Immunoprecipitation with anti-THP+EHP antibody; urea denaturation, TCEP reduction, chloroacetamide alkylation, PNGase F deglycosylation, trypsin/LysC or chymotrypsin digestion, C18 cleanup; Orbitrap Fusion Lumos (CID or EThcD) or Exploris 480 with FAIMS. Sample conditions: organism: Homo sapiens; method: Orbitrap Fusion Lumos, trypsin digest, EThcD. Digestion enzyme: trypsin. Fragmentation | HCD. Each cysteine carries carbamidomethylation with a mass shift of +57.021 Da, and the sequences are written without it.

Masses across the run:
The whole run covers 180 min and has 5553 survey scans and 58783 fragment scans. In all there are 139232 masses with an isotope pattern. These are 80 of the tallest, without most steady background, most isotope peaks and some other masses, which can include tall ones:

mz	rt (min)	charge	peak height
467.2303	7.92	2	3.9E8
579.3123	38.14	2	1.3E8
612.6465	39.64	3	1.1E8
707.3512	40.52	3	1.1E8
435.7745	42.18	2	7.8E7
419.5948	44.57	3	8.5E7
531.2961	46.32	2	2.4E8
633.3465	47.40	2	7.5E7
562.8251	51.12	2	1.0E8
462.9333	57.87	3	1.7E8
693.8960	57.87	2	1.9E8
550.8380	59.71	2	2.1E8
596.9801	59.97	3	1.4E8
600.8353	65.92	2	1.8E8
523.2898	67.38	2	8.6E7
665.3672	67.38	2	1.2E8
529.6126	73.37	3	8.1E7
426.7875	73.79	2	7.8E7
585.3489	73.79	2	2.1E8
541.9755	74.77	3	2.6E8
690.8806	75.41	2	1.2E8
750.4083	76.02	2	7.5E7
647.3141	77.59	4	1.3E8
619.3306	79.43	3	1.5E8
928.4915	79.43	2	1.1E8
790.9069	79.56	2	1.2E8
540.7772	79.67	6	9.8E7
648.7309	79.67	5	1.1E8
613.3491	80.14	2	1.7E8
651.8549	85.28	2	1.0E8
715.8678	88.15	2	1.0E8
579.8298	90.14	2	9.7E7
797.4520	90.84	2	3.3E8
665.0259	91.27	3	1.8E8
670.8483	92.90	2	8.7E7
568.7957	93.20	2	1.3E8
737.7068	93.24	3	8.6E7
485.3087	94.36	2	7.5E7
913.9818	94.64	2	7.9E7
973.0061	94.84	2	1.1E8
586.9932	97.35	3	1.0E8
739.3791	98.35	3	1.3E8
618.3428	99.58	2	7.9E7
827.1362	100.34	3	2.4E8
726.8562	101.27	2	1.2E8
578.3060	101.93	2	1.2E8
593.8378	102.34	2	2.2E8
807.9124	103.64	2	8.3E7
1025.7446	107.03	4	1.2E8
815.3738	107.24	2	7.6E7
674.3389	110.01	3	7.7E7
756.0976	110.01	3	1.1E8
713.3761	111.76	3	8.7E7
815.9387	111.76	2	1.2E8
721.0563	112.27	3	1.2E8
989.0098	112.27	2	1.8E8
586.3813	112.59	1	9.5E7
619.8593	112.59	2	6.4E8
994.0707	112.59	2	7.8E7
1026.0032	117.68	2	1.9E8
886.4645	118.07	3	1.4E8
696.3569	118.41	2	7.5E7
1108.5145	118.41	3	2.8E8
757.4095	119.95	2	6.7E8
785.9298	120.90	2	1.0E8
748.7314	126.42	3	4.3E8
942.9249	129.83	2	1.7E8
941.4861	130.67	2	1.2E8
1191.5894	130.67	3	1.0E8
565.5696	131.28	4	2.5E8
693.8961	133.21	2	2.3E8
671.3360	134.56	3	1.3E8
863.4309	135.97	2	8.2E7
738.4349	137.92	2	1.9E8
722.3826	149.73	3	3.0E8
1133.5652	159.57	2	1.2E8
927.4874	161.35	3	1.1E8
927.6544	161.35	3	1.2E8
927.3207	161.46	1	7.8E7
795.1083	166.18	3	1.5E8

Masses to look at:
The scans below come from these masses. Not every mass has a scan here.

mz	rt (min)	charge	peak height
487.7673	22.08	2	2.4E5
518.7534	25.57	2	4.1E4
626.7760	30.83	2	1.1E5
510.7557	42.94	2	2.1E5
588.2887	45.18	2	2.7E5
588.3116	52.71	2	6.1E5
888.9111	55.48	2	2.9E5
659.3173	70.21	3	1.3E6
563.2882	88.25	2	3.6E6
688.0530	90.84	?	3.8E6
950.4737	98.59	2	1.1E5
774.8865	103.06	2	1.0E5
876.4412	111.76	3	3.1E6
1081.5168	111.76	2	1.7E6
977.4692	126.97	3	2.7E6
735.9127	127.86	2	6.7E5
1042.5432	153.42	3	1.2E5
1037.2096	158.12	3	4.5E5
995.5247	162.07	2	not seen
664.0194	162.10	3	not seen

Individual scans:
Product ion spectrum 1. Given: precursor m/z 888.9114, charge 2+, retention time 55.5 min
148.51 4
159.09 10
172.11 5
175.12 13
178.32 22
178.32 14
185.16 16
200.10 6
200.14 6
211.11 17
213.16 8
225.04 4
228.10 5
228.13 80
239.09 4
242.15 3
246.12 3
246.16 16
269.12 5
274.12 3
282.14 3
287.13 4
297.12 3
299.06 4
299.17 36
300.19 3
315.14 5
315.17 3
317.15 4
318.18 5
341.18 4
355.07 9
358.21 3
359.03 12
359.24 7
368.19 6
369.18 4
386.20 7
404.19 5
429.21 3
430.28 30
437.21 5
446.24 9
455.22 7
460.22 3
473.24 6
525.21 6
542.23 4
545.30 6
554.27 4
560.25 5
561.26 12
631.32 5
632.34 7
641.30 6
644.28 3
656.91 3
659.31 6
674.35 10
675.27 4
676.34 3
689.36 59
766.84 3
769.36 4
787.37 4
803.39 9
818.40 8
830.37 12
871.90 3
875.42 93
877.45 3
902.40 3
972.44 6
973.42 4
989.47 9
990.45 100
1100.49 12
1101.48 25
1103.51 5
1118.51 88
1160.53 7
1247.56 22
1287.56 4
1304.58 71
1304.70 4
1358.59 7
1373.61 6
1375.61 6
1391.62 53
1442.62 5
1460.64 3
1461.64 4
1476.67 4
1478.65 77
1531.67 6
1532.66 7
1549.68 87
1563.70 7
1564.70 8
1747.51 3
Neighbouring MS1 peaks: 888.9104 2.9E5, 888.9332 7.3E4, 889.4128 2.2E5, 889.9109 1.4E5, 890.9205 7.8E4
Plausible peptides:
1) VQASSWQDGEGSDALAR (confident, 99%)
Labelled peaks: 159.09 = imm W; 172.11 = int QA-CO; 175.12 = y1; 200.10 = int QA; 200.14 = a2; 211.11 = b2-NH3; 228.13 = b2; 246.12 = int SW-CO; 246.16 = y2; 269.12 = int QAS-H2O; 274.12 = int SW; 282.14 = b3-NH3; 287.13 = int QAS; 299.17 = b3; 315.14 = int WQ; 358.21 = a4; 359.24 = y3; 368.19 = b4-H2O; 369.18 = b4-NH3; 386.20 = b4; 429.21 = y9-H2O 2+; 430.28 = y4; 455.22 = b5-H2O; 473.24 = b5; 545.30 = y5; 631.32 = a6; 632.34 = y6; 641.30 = b6-H2O; 644.28 = y12-NH3 2+; 659.31 = b6; 689.36 = y7; 769.36 = b7-H2O; 787.37 = b7; 818.40 = y8; 830.37 = y16-H2O 2+; 875.42 = y9; 902.40 = b8; 972.44 = y10-H2O; 973.42 = y10-NH3; 990.45 = y10; 1100.49 = y11-H2O; 1101.48 = y11-NH3; 1118.51 = y11; 1287.56 = y12-NH3; 1304.58 = y12; 1373.61 = y13-H2O; 1391.62 = y13; 1460.64 = y14-H2O; 1461.64 = y14-H2O iso1; 1478.65 = y14; 1531.67 = b15; 1532.66 = y15-NH3; 1549.68 = y15

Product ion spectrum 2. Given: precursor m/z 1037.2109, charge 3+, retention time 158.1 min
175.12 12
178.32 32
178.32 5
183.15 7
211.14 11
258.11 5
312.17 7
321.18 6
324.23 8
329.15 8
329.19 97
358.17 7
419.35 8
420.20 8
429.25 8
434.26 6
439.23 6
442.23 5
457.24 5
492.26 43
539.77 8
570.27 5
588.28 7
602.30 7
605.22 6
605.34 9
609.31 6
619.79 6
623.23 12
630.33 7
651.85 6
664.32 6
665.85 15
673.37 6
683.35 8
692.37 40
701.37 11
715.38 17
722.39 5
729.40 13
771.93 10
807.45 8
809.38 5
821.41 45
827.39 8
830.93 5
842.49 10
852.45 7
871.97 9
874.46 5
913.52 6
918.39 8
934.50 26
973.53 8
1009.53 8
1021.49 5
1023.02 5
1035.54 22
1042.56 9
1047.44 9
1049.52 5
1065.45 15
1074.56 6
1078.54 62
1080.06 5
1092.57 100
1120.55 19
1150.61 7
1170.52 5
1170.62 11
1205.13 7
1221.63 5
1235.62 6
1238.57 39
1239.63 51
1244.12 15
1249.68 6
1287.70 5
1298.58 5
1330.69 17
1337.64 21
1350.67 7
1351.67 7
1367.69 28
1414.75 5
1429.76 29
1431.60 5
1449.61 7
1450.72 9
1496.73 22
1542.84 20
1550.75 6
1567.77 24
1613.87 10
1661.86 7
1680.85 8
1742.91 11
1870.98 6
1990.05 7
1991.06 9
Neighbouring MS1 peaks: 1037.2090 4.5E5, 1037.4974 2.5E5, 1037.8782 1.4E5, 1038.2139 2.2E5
Plausible peptides:
1) VGSGGVMLPNHAPLVIAEQFGTLESLYPGR (confident, 99%)
Labelled peaks: 175.12 = y1; 183.15 = int LP-CO; 211.14 = int LP; 258.11 = int EQ; 312.17 = y3-NH3; 329.15 = int AEQ; 329.19 = y3; 358.17 = b5; 420.20 = int PNHA; 429.25 = a6; 439.23 = b6-H2O; 442.23 = int IAEQ; 457.24 = b6; 492.26 = y4; 570.27 = b7-H2O; 588.28 = b7; 605.34 = y5; 609.31 = b13 2+; 630.33 = int PNHAPL; 665.85 = b14 2+; 673.37 = a8; 683.35 = b8-H2O; 692.37 = y6; 701.37 = b8; 715.38 = b15 2+; 771.93 = b16 2+; 807.45 = b17 2+; 821.41 = y7; 871.97 = b18 2+; 934.50 = y8; 1009.53 = b20 2+; 1035.54 = y9; 1049.52 = b11; 1074.56 = y10-H2O; 1080.06 = b22-NH3 2+; 1092.57 = y10; 1120.55 = b12; 1205.13 = y22 2+; 1221.63 = y11-H2O; 1239.63 = y11; 1330.69 = b14; 1350.67 = y12-NH3; 1351.67 = y12-NH3 iso1; 1367.69 = y12; 1429.76 = b15; 1496.73 = y13; 1542.84 = b16; 1550.75 = y14-NH3; 1567.77 = y14; 1613.87 = b17; 1680.85 = y15; 1742.91 = b18; 1870.98 = b19; 1990.05 = y18; 1991.06 = y18 iso1

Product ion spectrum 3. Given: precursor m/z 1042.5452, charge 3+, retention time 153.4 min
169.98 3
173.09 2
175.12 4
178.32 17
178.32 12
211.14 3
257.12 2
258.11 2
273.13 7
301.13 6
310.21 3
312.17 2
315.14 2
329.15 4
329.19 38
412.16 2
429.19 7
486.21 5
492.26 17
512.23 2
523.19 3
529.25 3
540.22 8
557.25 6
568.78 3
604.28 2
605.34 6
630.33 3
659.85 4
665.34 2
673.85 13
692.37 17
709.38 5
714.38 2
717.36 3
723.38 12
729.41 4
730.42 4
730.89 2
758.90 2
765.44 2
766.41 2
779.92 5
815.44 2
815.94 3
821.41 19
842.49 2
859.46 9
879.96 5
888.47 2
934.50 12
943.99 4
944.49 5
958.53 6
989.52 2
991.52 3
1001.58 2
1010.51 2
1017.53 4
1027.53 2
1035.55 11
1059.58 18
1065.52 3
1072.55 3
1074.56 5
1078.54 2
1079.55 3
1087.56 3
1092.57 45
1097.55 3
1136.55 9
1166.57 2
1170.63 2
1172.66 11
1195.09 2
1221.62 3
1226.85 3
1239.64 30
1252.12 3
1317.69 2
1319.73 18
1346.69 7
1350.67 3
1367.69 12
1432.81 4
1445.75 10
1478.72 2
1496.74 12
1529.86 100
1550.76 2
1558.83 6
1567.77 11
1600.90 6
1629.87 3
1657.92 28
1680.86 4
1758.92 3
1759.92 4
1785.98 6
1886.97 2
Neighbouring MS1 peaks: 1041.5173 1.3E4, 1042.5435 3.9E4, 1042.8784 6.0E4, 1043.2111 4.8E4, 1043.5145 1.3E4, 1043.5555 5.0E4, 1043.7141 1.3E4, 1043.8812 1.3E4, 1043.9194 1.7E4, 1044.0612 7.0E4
Relative to scan 2, this peptide measures about 16.00 Da heavier. The peaks in common include that scan's y8, y9, y10, y11, y12, y13, y14 and y15. Shifted by that mass: that scan's b7 to 604.28, b8 to 717.36, b11 to 1065.52, b12 to 1136.55, b14 to 1346.69.
Plausible peptides:
1) VGSGGVM(+15.99)LPNHAPLVIAEQFGTLESLYPGR (confident, 99%)
Labelled peaks: 175.12 = y1; 211.14 = int LP; 258.11 = int EQ; 310.21 = int PLV; 312.17 = y3-NH3; 329.15 = int AEQ; 329.19 = y3; 492.26 = y4; 568.78 = b12 2+; 604.28 = b7; 605.34 = y5; 630.33 = int PNHAPL; 665.34 = b14-NH3 2+; 673.85 = b14 2+; 692.37 = y6; 714.38 = b15-H2O 2+; 717.36 = b8; 723.38 = b15 2+; 779.92 = b16 2+; 815.44 = b17 2+; 815.94 = b17 2+ iso1; 821.41 = y7; 879.96 = b18 2+; 934.50 = y8; 943.99 = b19 2+; 944.49 = b19 2+ iso1; 1017.53 = b20 2+; 1035.55 = y9; 1065.52 = b11; 1072.55 = b12-CH4SO; 1074.56 = y10-H2O; 1087.56 = b22-H2O 2+; 1092.57 = y10; 1136.55 = b12; 1221.62 = y11-H2O; 1239.64 = y11; 1317.69 = b26 2+; 1346.69 = b14; 1350.67 = y12-NH3; 1367.69 = y12; 1445.75 = b15; 1478.72 = y13-H2O; 1496.74 = y13; 1550.76 = y14-NH3; 1558.83 = b16; 1567.77 = y14; 1629.87 = b17; 1680.86 = y15; 1758.92 = b18; 1759.92 = b18 iso1; 1886.97 = b19

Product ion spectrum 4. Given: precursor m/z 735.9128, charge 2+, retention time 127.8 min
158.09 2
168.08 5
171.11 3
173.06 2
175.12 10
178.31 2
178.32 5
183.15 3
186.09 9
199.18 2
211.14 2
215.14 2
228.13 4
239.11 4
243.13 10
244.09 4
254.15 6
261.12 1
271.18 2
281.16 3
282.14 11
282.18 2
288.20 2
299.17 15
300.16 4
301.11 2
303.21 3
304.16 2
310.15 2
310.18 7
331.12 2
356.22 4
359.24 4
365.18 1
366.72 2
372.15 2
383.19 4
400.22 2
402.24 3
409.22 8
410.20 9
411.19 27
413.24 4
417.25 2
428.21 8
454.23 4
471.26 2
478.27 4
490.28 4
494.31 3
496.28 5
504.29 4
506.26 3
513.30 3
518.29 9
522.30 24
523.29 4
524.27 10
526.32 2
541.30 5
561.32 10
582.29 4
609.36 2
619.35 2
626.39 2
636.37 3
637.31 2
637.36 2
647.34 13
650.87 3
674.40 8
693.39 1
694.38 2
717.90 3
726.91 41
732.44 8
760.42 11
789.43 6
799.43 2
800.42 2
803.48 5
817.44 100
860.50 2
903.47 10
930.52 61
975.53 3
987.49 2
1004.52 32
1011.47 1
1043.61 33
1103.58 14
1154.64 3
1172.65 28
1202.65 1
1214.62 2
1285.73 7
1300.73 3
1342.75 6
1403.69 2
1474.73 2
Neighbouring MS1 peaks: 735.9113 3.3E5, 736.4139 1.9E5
Plausible peptides:
1) QGLELLGLETLER (confident, 99%)
Labelled peaks: 158.09 = a2; 168.08 = b2-H2O; 171.11 = int GL; 175.12 = y1; 186.09 = b2; 215.14 = int TL; 243.13 = int LE; 271.18 = a3; 281.16 = b3-H2O; 282.14 = b3-NH3; 299.17 = b3; 300.16 = int GLE; 304.16 = y2; 356.22 = int LEL; 400.22 = y3-NH3; 409.22 = y7 2+; 410.20 = b4-H2O; 411.19 = b4-NH3; 413.24 = int GLEL; 417.25 = y3; 428.21 = b4; 513.30 = y9-H2O 2+; 518.29 = y4; 522.30 = y9 2+; 523.29 = b5-H2O; 524.27 = b5-NH3; 541.30 = b5; 636.37 = b6-H2O; 637.36 = b6-NH3; 647.34 = y5; 693.39 = b7-H2O; 694.38 = b7-NH3; 726.91 = precursor-H2O 2+; 760.42 = y6; 799.43 = y7-H2O; 800.42 = y7-NH3; 817.44 = y7; 930.52 = y8; 1043.61 = y9; 1154.64 = y10-H2O; 1172.65 = y10; 1285.73 = y11; 1342.75 = y12
Probably mixed in: HTAVIPIAGDQVTNDIAMALR, 3+, precursor 736.06. Ions: 239.11 = b2; 288.20 = y2; 310.15 = b3; 359.24 = y3; 490.28 = y4; 561.32 = y5; 619.35 = b6; 674.40 = y6; 732.44 = b7; 789.43 = y7; 803.48 = b8; 860.50 = b9; 903.47 = y8; 975.53 = b10; 1004.52 = y9; 1103.58 = b11; 1202.65 = b12; 1403.69 = y13; 1474.73 = y14

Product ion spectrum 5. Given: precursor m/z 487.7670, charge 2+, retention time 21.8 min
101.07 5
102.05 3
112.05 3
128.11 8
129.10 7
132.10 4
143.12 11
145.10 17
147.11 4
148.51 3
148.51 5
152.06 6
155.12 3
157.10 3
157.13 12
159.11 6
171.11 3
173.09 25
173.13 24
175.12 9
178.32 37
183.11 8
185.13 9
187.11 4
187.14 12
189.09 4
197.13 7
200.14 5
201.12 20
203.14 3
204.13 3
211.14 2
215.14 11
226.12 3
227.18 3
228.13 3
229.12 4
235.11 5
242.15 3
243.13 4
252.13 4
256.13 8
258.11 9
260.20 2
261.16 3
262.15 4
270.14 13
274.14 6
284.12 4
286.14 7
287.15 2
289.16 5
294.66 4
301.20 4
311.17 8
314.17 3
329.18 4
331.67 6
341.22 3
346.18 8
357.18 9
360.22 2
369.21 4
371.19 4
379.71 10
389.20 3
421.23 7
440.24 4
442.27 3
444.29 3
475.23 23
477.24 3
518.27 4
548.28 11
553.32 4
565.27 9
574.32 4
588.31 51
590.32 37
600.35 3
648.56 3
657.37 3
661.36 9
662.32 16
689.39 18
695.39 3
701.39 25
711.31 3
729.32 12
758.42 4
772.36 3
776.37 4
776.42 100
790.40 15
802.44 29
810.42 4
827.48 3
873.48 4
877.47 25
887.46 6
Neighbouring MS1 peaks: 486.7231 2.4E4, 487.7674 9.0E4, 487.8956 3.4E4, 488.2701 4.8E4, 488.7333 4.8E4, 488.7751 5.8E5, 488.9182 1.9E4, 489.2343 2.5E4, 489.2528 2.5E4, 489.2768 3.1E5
Plausible peptides:
1) TATLLENGR (confident, 99%)
Labelled peaks: 102.05 = imm E; 145.10 = a2; 173.09 = b2; 175.12 = y1; 256.13 = b3-H2O; 274.14 = b3; 294.66 = y5 2+; 346.18 = y3; 357.18 = int LEN; 369.21 = b4-H2O; 475.23 = y4; 588.31 = y5; 701.39 = y6; 802.44 = y7; 873.48 = y8

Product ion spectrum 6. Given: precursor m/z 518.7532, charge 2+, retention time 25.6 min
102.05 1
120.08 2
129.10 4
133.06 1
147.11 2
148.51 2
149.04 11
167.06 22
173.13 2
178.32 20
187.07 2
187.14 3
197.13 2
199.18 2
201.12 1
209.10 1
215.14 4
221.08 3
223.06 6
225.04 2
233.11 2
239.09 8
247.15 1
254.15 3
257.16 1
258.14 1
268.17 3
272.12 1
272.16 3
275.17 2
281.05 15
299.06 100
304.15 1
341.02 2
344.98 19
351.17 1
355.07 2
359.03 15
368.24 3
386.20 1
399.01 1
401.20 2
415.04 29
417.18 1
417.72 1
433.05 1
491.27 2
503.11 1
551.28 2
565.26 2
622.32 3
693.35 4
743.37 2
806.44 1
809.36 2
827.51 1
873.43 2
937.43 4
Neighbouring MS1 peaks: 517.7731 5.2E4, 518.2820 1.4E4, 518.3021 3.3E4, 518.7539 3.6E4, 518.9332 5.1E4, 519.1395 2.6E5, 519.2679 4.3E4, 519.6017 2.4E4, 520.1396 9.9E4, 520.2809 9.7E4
Plausible peptides:
1) VGDSIDVGM(+15.99)K (fairly confident, 90%)
Labelled peaks: 129.10 = a2; 147.11 = y1; 272.12 = b3; 351.17 = y3; 565.26 = y5; 873.43 = y9-CH4SO; 937.43 = y9
Probably mixed in: KM(+15.99)KDTELAAFEQK, 3+, precursor 518.93. Ions: 275.17 = y2; 551.28 = y4; 622.32 = y5; 693.35 = y6; 806.44 = y7

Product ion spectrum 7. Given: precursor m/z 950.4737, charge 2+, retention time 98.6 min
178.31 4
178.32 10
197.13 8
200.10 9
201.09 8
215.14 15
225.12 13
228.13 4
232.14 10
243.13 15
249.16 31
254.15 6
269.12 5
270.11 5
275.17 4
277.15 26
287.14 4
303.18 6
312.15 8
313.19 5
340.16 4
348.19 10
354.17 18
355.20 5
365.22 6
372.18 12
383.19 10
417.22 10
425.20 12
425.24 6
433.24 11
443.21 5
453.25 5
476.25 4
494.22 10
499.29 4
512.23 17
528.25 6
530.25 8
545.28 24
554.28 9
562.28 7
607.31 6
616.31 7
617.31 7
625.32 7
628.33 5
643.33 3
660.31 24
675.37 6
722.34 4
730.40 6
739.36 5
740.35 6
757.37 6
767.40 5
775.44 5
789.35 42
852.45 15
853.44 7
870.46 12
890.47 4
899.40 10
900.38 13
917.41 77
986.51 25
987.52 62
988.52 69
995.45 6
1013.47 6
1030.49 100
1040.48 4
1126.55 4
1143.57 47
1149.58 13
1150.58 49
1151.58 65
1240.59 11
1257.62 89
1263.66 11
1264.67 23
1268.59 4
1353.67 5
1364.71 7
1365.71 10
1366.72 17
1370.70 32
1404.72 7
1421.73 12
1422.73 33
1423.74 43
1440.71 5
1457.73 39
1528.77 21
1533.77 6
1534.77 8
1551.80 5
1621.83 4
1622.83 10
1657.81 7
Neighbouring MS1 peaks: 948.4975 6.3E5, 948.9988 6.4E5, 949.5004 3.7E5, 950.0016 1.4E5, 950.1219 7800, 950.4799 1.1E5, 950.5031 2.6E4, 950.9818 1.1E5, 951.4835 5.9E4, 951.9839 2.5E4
Plausible peptides:
1) ELEASLNLLQEDQNAGR (confident, 99%)
Labelled peaks: 201.09 = int EA; 215.14 = a2; 225.12 = b2-H2O; 228.13 = int LN; 232.14 = y2; 243.13 = b2; 303.18 = y3; 354.17 = b3-H2O; 372.18 = b3; 417.22 = y4; 425.20 = b4-H2O; 443.21 = b4; 512.23 = b5-H2O; 528.25 = y5-NH3; 530.25 = b5; 545.28 = y5; 625.32 = b6-H2O; 643.33 = b6; 660.31 = y6; 739.36 = b7-H2O; 740.35 = b7-NH3; 757.37 = b7; 789.35 = y7; 852.45 = b8-H2O; 853.44 = b8-NH3; 870.46 = b8; 899.40 = y8-H2O; 900.38 = y8-NH3; 917.41 = y8; 1013.47 = y9-NH3; 1030.49 = y9; 1126.55 = y10-NH3; 1143.57 = y10; 1240.59 = y11-NH3; 1257.62 = y11; 1353.67 = y12-NH3; 1370.70 = y12; 1440.71 = y13-NH3; 1457.73 = y13; 1528.77 = y14; 1657.81 = y15

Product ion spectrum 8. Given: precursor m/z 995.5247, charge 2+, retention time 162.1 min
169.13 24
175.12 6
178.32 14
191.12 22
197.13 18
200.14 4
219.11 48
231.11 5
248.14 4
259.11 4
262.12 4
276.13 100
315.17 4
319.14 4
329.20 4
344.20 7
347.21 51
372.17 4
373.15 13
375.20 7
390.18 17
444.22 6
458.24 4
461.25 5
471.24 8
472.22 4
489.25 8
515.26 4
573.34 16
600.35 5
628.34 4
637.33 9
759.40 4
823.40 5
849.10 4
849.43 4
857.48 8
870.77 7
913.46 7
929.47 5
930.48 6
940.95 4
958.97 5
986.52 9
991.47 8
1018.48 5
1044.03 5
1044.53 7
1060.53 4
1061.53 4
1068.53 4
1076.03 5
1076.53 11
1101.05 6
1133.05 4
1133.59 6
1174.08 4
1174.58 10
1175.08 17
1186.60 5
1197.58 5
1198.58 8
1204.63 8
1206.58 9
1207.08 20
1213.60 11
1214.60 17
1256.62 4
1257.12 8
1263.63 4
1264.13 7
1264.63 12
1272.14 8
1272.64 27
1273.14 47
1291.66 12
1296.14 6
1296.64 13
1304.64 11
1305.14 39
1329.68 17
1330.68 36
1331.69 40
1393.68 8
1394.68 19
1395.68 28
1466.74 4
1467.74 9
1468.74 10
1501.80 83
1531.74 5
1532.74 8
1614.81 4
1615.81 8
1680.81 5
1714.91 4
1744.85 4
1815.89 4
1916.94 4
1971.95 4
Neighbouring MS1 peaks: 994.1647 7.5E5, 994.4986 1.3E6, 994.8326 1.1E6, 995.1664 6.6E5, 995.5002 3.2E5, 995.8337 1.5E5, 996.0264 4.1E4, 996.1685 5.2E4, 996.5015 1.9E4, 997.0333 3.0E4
Plausible peptides:
1) QFNVPLSAFEGIQEALAR (confident, 98%)
Labelled peaks: 175.12 = y1; 248.14 = a2; 259.11 = b2-NH3; 276.13 = b2; 372.17 = b3-H2O; 373.15 = b3-NH3; 390.18 = b3; 458.24 = int FNVP; 461.25 = a4; 471.24 = b4-H2O; 472.22 = b4-NH3; 489.25 = b4; 637.33 = y12-H2O 2+; 857.48 = y8; 986.52 = y9; 1133.59 = y10; 1204.63 = y11; 1291.66 = y12; 1501.80 = y14; 1714.91 = y16

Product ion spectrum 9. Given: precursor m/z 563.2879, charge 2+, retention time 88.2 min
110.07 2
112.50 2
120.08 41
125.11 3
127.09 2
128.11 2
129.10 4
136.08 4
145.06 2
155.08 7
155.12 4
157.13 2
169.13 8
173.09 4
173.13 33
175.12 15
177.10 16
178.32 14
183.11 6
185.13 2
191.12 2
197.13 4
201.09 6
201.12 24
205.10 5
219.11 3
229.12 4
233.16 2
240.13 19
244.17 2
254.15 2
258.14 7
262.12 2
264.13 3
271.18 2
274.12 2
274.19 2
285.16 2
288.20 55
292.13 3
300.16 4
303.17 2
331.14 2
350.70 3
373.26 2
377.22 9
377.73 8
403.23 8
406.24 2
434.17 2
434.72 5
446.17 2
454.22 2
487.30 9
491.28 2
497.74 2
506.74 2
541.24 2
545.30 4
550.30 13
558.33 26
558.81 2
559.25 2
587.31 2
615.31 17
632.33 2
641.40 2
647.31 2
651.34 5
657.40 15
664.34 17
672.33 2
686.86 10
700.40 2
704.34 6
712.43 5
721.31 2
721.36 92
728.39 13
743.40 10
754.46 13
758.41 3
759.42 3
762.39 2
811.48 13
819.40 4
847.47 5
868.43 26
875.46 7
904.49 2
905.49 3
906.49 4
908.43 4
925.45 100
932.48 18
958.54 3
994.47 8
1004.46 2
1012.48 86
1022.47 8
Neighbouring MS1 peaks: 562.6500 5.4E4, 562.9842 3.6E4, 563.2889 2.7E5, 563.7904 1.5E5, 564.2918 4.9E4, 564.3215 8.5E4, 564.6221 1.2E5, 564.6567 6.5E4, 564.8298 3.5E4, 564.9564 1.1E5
Plausible peptides:
1) LSGFGNFDLR (confident, 99%)
Labelled peaks: 120.08 = imm F; 145.06 = int SG; 173.13 = a2; 175.12 = y1; 177.10 = int GF-CO; 183.11 = b2-H2O; 201.12 = b2; 205.10 = int GF; 229.12 = int DL; 240.13 = b3-H2O; 258.14 = b3; 262.12 = int NF; 271.18 = y2-NH3; 274.12 = int SGF-H2O; 288.20 = y2; 292.13 = int SGF; 403.23 = y3; 434.17 = int GNFD; 434.72 = y7 2+; 454.22 = y8-H2O 2+; 497.74 = y9-H2O 2+; 506.74 = y9 2+; 550.30 = y4; 559.25 = b6-NH3; 647.31 = y5-NH3; 664.34 = y5; 704.34 = y6-NH3; 721.36 = y6; 868.43 = y7; 908.43 = y8-NH3; 925.45 = y8; 994.47 = y9-H2O; 1012.48 = y9
Probably mixed in: ISREEIFGPVANVVR, 3+, precursor 562.65. Ions: 274.19 = y2; 373.26 = y3; 487.30 = y4; 558.33 = y5; 615.31 = b5; 657.40 = y6; 728.39 = b6; 754.46 = y7; 811.48 = y8; 875.46 = b7; 932.48 = b8; 958.54 = y9

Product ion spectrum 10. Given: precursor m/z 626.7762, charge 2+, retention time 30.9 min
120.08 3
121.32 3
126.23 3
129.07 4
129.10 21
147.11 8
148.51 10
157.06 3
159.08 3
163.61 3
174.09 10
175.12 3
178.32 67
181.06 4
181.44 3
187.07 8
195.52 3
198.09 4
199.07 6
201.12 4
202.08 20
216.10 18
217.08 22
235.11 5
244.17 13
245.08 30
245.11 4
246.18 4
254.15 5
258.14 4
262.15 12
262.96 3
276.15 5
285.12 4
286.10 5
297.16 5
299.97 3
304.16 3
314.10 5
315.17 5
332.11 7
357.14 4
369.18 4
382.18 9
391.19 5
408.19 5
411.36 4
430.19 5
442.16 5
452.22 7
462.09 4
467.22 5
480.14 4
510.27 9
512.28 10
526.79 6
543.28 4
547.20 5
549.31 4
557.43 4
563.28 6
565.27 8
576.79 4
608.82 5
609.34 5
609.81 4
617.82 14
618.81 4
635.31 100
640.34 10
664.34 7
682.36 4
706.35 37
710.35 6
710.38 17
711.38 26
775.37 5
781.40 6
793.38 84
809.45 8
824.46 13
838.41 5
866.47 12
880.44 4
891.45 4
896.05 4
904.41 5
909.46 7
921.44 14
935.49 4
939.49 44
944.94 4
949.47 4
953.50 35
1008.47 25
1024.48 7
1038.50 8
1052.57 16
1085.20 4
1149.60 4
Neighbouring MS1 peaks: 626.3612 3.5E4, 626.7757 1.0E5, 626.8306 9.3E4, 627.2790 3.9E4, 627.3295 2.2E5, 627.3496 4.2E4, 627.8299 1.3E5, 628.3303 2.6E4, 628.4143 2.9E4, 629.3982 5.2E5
Plausible peptides:
1) DESQSAPFESR (confident, 99%)
Labelled peaks: 120.08 = imm F; 175.12 = y1; 217.08 = a2; 245.08 = b2; 262.15 = y2; 314.10 = b3-H2O; 332.11 = b3; 391.19 = y3; 442.16 = b4-H2O; 452.22 = y8-H2O 2+; 547.20 = b5; 635.31 = y5; 706.35 = y6; 775.37 = y7-H2O; 793.38 = y7; 904.41 = y8-NH3; 921.44 = y8; 1008.47 = y9
Probably mixed in: NSLDLAQHVEK, 2+, precursor 627.33. Ions: 147.11 = y1; 202.08 = b2; 276.15 = y2; 315.17 = b3; 430.19 = b4; 512.28 = y4; 543.28 = b5; 640.34 = y5; 711.38 = y6; 824.46 = y7; 939.49 = y8; 1052.57 = y9

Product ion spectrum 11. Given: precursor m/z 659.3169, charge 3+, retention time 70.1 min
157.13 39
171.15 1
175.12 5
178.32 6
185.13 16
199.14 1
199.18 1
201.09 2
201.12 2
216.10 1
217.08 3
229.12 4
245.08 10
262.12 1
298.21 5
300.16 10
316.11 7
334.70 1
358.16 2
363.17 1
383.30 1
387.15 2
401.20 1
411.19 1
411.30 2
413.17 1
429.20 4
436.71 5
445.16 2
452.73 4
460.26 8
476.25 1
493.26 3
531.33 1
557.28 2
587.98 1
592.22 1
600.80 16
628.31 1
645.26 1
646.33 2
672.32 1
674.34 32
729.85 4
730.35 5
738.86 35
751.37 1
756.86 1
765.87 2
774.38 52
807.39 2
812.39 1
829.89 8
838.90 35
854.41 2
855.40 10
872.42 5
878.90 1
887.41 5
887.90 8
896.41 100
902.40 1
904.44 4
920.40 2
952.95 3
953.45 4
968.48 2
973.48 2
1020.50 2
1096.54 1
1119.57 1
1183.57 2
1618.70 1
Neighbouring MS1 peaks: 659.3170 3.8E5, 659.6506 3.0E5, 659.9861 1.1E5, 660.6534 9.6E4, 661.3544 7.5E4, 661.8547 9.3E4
Plausible peptides:
1) ALDEAEFSQLPEADRER (confident, 99%)
Labelled peaks: 157.13 = a2; 175.12 = y1; 185.13 = b2; 201.09 = int EA; 201.12 = int LD-CO; 216.10 = int SQ; 217.08 = int DE-CO; 229.12 = int LD; 245.08 = int DE; 300.16 = b3; 316.11 = int DEA; 358.16 = int LDE; 363.17 = int FSQ; 401.20 = a4; 411.19 = b4-H2O; 413.17 = int PEAD; 429.20 = b4; 436.71 = y7 2+; 445.16 = int DEAE; 460.26 = y3; 476.25 = int FSQL; 493.26 = y8 2+; 557.28 = y9 2+; 600.80 = y10 2+; 628.31 = y5-H2O; 646.33 = y5; 674.34 = y11 2+; 729.85 = y12-H2O 2+; 730.35 = y12-H2O 2+ iso1; 738.86 = y12 2+; 765.87 = y13-NH3 2+; 774.38 = y13 2+; 829.89 = y14-H2O 2+; 838.90 = y14 2+; 854.41 = y7-H2O; 855.40 = y7-NH3; 872.42 = y7; 887.41 = y15-H2O 2+; 887.90 = y15-NH3 2+; 896.41 = y15 2+; 952.95 = y16 2+; 953.45 = y16 2+ iso1; 968.48 = y8-NH3; 1096.54 = y9-NH3; 1183.57 = b11-H2O

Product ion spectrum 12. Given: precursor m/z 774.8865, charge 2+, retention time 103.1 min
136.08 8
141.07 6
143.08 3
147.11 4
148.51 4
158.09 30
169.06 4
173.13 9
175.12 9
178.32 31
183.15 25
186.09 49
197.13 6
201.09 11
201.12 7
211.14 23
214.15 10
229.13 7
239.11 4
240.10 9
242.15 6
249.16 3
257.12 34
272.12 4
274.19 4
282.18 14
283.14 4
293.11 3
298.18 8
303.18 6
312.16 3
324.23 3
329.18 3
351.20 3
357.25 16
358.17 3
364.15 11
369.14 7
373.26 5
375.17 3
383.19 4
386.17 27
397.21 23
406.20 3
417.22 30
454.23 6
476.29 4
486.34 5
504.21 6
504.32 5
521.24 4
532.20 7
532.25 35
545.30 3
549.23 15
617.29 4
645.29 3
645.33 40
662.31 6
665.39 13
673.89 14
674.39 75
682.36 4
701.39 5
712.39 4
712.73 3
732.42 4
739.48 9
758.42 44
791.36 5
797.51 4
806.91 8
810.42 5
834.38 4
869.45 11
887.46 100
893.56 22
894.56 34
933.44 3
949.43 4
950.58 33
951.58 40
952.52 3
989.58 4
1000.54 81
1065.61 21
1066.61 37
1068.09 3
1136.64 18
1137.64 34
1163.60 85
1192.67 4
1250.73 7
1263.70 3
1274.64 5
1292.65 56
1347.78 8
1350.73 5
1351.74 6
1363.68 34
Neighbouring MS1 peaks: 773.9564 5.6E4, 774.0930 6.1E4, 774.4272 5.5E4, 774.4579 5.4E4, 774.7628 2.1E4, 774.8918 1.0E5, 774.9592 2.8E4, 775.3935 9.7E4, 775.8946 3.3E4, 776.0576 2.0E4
Plausible peptides:
1) NAAEYIELIDNARG (confident, 99%)
Labelled peaks: 136.08 = imm Y; 143.08 = int AA; 158.09 = a2; 169.06 = b2-NH3; 186.09 = b2; 201.09 = int AE; 229.13 = a3; 239.11 = b3-H2O; 240.10 = b3-NH3; 257.12 = b3; 272.12 = int AAE; 293.11 = int EY; 303.18 = y3; 358.17 = a4; 364.15 = int AEY; 369.14 = b4-NH3; 386.17 = b4; 406.20 = int EYI; 417.22 = y4; 521.24 = a5; 532.20 = b5-NH3; 532.25 = y5; 549.23 = b5; 645.29 = b6-NH3; 645.33 = y6; 662.31 = b6; 758.42 = y7; 791.36 = b7; 869.45 = y8-H2O; 887.46 = y8; 1000.54 = y9; 1163.60 = y10; 1274.64 = y11-H2O; 1292.65 = y11; 1363.68 = y12

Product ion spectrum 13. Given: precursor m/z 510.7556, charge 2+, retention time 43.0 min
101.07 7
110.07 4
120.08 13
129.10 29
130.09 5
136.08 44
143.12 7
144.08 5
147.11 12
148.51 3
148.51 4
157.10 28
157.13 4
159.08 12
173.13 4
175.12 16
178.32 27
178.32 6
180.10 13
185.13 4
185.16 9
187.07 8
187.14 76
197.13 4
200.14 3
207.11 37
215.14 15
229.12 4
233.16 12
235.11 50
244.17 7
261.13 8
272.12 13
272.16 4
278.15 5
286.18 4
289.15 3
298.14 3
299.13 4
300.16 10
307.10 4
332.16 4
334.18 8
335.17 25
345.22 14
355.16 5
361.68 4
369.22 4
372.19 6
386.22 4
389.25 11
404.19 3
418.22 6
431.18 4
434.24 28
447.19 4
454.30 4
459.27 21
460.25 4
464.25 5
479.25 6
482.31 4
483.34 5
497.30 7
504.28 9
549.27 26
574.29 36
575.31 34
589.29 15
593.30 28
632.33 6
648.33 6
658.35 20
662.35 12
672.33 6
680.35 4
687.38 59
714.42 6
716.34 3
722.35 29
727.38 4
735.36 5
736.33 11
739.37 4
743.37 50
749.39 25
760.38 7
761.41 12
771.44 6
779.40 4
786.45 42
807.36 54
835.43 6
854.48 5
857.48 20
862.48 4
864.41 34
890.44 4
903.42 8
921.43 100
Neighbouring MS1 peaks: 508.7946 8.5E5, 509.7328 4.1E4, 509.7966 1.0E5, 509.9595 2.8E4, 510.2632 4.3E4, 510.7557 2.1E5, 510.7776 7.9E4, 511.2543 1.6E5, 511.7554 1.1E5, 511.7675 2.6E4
Relative to scan 6, this peptide measures about 16.00 Da lighter. Recurring here: that scan's b3 and y1. Moved by the same mass: that scan's y3 to 335.17, y5 to 549.27, y9 to 921.43.
Plausible peptides:
1) VGDSIDVGMK (confident, 99%)
Labelled peaks: 129.10 = a2; 130.09 = y1-NH3; 147.11 = y1; 157.10 = b2; 261.13 = y2-NH3; 272.12 = b3; 278.15 = y2; 335.17 = y3; 431.18 = int DSID; 434.24 = y4; 549.27 = y5; 662.35 = y6; 749.39 = y7; 864.41 = y8; 903.42 = y9-H2O; 921.43 = y9

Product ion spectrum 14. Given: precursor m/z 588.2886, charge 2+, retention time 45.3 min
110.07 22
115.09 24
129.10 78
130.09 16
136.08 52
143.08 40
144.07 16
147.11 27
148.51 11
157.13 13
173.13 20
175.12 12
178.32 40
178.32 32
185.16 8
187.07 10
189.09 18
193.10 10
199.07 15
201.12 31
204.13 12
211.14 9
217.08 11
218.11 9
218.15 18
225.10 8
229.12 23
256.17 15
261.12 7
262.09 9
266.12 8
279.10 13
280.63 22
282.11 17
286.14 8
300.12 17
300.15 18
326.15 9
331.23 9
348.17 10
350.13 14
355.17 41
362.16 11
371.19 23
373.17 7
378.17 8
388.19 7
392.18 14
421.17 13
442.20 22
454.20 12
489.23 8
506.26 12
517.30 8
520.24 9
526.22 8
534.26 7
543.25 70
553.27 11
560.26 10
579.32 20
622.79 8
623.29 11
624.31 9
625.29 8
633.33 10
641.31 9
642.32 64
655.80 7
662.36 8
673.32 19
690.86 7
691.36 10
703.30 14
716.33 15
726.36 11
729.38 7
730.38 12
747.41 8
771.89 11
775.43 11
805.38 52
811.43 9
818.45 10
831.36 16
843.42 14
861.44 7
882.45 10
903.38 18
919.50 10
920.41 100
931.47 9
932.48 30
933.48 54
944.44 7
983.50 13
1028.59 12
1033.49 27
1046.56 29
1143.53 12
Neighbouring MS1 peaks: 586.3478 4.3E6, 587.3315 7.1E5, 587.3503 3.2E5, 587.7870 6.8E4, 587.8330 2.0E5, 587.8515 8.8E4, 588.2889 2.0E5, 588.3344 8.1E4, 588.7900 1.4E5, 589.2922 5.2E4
Plausible peptides:
1) AAIDYVTSHQA (confident, 99%)
Labelled peaks: 110.07 = imm H; 115.09 = a2; 136.08 = imm Y; 143.08 = b2; 218.11 = y2; 256.17 = b3; 300.15 = int AID; 326.15 = int TSH; 355.17 = y3; 371.19 = b4; 378.17 = int DYV; 392.18 = int IDY; 442.20 = y4; 454.20 = int TSHQ; 506.26 = a5; 526.22 = y5-NH3; 534.26 = b5; 543.25 = y5; 624.31 = y6-H2O; 625.29 = y6-NH3; 633.33 = b6; 642.32 = y6; 805.38 = y7; 903.38 = y8-NH3; 920.41 = y8; 1033.49 = y9

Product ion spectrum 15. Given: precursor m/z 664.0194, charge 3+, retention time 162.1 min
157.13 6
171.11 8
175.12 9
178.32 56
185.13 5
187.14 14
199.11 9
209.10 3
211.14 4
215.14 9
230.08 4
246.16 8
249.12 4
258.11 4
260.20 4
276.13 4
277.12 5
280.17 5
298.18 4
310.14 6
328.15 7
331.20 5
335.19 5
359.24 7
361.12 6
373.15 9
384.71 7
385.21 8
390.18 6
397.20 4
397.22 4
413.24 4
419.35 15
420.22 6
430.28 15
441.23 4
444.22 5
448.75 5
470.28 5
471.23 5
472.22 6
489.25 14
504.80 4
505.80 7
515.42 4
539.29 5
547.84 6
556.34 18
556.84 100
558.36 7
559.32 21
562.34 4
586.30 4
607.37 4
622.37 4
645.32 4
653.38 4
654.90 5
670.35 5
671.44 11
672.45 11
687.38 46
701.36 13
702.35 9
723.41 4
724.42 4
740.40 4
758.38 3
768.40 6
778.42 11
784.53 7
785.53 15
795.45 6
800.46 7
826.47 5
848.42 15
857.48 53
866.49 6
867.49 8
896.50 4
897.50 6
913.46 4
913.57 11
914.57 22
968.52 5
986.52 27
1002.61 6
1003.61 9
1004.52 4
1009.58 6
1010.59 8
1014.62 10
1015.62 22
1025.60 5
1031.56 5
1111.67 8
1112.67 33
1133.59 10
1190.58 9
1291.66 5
Same neutral mass as scan 8, in a different charge state and at about the same time. Shared peaks include that scan's b2, b3, b4, y1, y8, y9, y10 and y12.
Plausible peptides:
1) QFNVPLSAFEGIQEALAR (confident, 99%)
Labelled peaks: 175.12 = y1; 246.16 = y2; 276.13 = b2; 280.17 = y5 2+; 298.18 = int PLS; 335.19 = y6-H2O 2+; 359.24 = y3; 373.15 = b3-NH3; 385.21 = int EALA; 390.18 = b3; 430.28 = y4; 471.23 = b4-H2O; 472.22 = b4-NH3; 489.25 = b4; 559.32 = y5; 586.30 = b5; 645.32 = int PLSAFE; 670.35 = y6-NH3; 687.38 = y6; 768.40 = b7-H2O; 800.46 = y7; 857.48 = y8; 968.52 = y9-H2O; 986.52 = y9; 1004.52 = b9; 1133.59 = y10; 1190.58 = b11; 1291.66 = y12

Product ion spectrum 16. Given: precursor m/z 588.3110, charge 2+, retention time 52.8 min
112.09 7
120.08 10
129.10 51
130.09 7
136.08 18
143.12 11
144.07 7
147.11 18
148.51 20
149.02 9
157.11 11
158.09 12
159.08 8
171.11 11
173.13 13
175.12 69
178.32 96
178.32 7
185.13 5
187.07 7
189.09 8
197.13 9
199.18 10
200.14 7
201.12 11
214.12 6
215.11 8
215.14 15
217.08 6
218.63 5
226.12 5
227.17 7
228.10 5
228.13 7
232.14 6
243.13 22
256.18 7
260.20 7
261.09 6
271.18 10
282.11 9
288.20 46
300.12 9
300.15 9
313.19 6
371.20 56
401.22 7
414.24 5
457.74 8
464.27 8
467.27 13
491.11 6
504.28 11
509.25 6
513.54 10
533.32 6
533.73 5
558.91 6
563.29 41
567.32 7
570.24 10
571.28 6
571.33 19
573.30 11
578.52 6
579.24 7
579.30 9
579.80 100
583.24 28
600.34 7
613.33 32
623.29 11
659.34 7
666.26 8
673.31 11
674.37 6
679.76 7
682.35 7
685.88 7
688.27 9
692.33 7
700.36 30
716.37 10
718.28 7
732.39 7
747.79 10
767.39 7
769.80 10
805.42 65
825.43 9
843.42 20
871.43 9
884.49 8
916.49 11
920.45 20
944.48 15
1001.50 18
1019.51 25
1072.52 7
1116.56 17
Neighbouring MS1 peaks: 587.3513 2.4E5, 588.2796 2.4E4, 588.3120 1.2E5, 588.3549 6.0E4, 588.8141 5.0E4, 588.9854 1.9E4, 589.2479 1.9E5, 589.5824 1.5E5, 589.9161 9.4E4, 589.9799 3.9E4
Plausible peptides:
1) RVDIESPFGR (confident, 99%)
Labelled peaks: 112.09 = imm R-NH3; 120.08 = imm F; 157.11 = y1-H2O; 158.09 = y1-NH3; 175.12 = y1; 215.11 = y2-NH3; 232.14 = y2; 256.18 = b2; 371.20 = b3; 563.29 = y5; 579.30 = precursor-H2O 2+; 579.80 = precursor-NH3 2+; 613.33 = b5; 682.35 = b6-H2O; 692.33 = y6; 700.36 = b6; 805.42 = y7; 916.49 = a8; 920.45 = y8; 944.48 = b8; 1001.50 = b9; 1019.51 = y9

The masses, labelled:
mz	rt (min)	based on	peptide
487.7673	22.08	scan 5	TATLLENGR
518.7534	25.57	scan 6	VGDSIDVGM(+15.99)K
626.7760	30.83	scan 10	DESQSAPFESR
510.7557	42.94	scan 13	VGDSIDVGMK
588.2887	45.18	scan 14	AAIDYVTSHQA
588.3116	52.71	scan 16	RVDIESPFGR
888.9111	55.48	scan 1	VQASSWQDGEGSDALAR
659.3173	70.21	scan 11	ALDEAEFSQLPEADRER
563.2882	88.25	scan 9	LSGFGNFDLR
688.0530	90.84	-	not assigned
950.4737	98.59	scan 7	ELEASLNLLQEDQNAGR
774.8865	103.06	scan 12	NAAEYIELIDNARG
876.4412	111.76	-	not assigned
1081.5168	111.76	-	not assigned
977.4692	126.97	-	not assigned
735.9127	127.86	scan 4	QGLELLGLETLER
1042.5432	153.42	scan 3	VGSGGVM(+15.99)LPNHAPLVIAEQFGTLESLYPGR
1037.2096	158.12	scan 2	VGSGGVMLPNHAPLVIAEQFGTLESLYPGR
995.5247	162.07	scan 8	QFNVPLSAFEGIQEALAR
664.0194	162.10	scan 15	QFNVPLSAFEGIQEALAR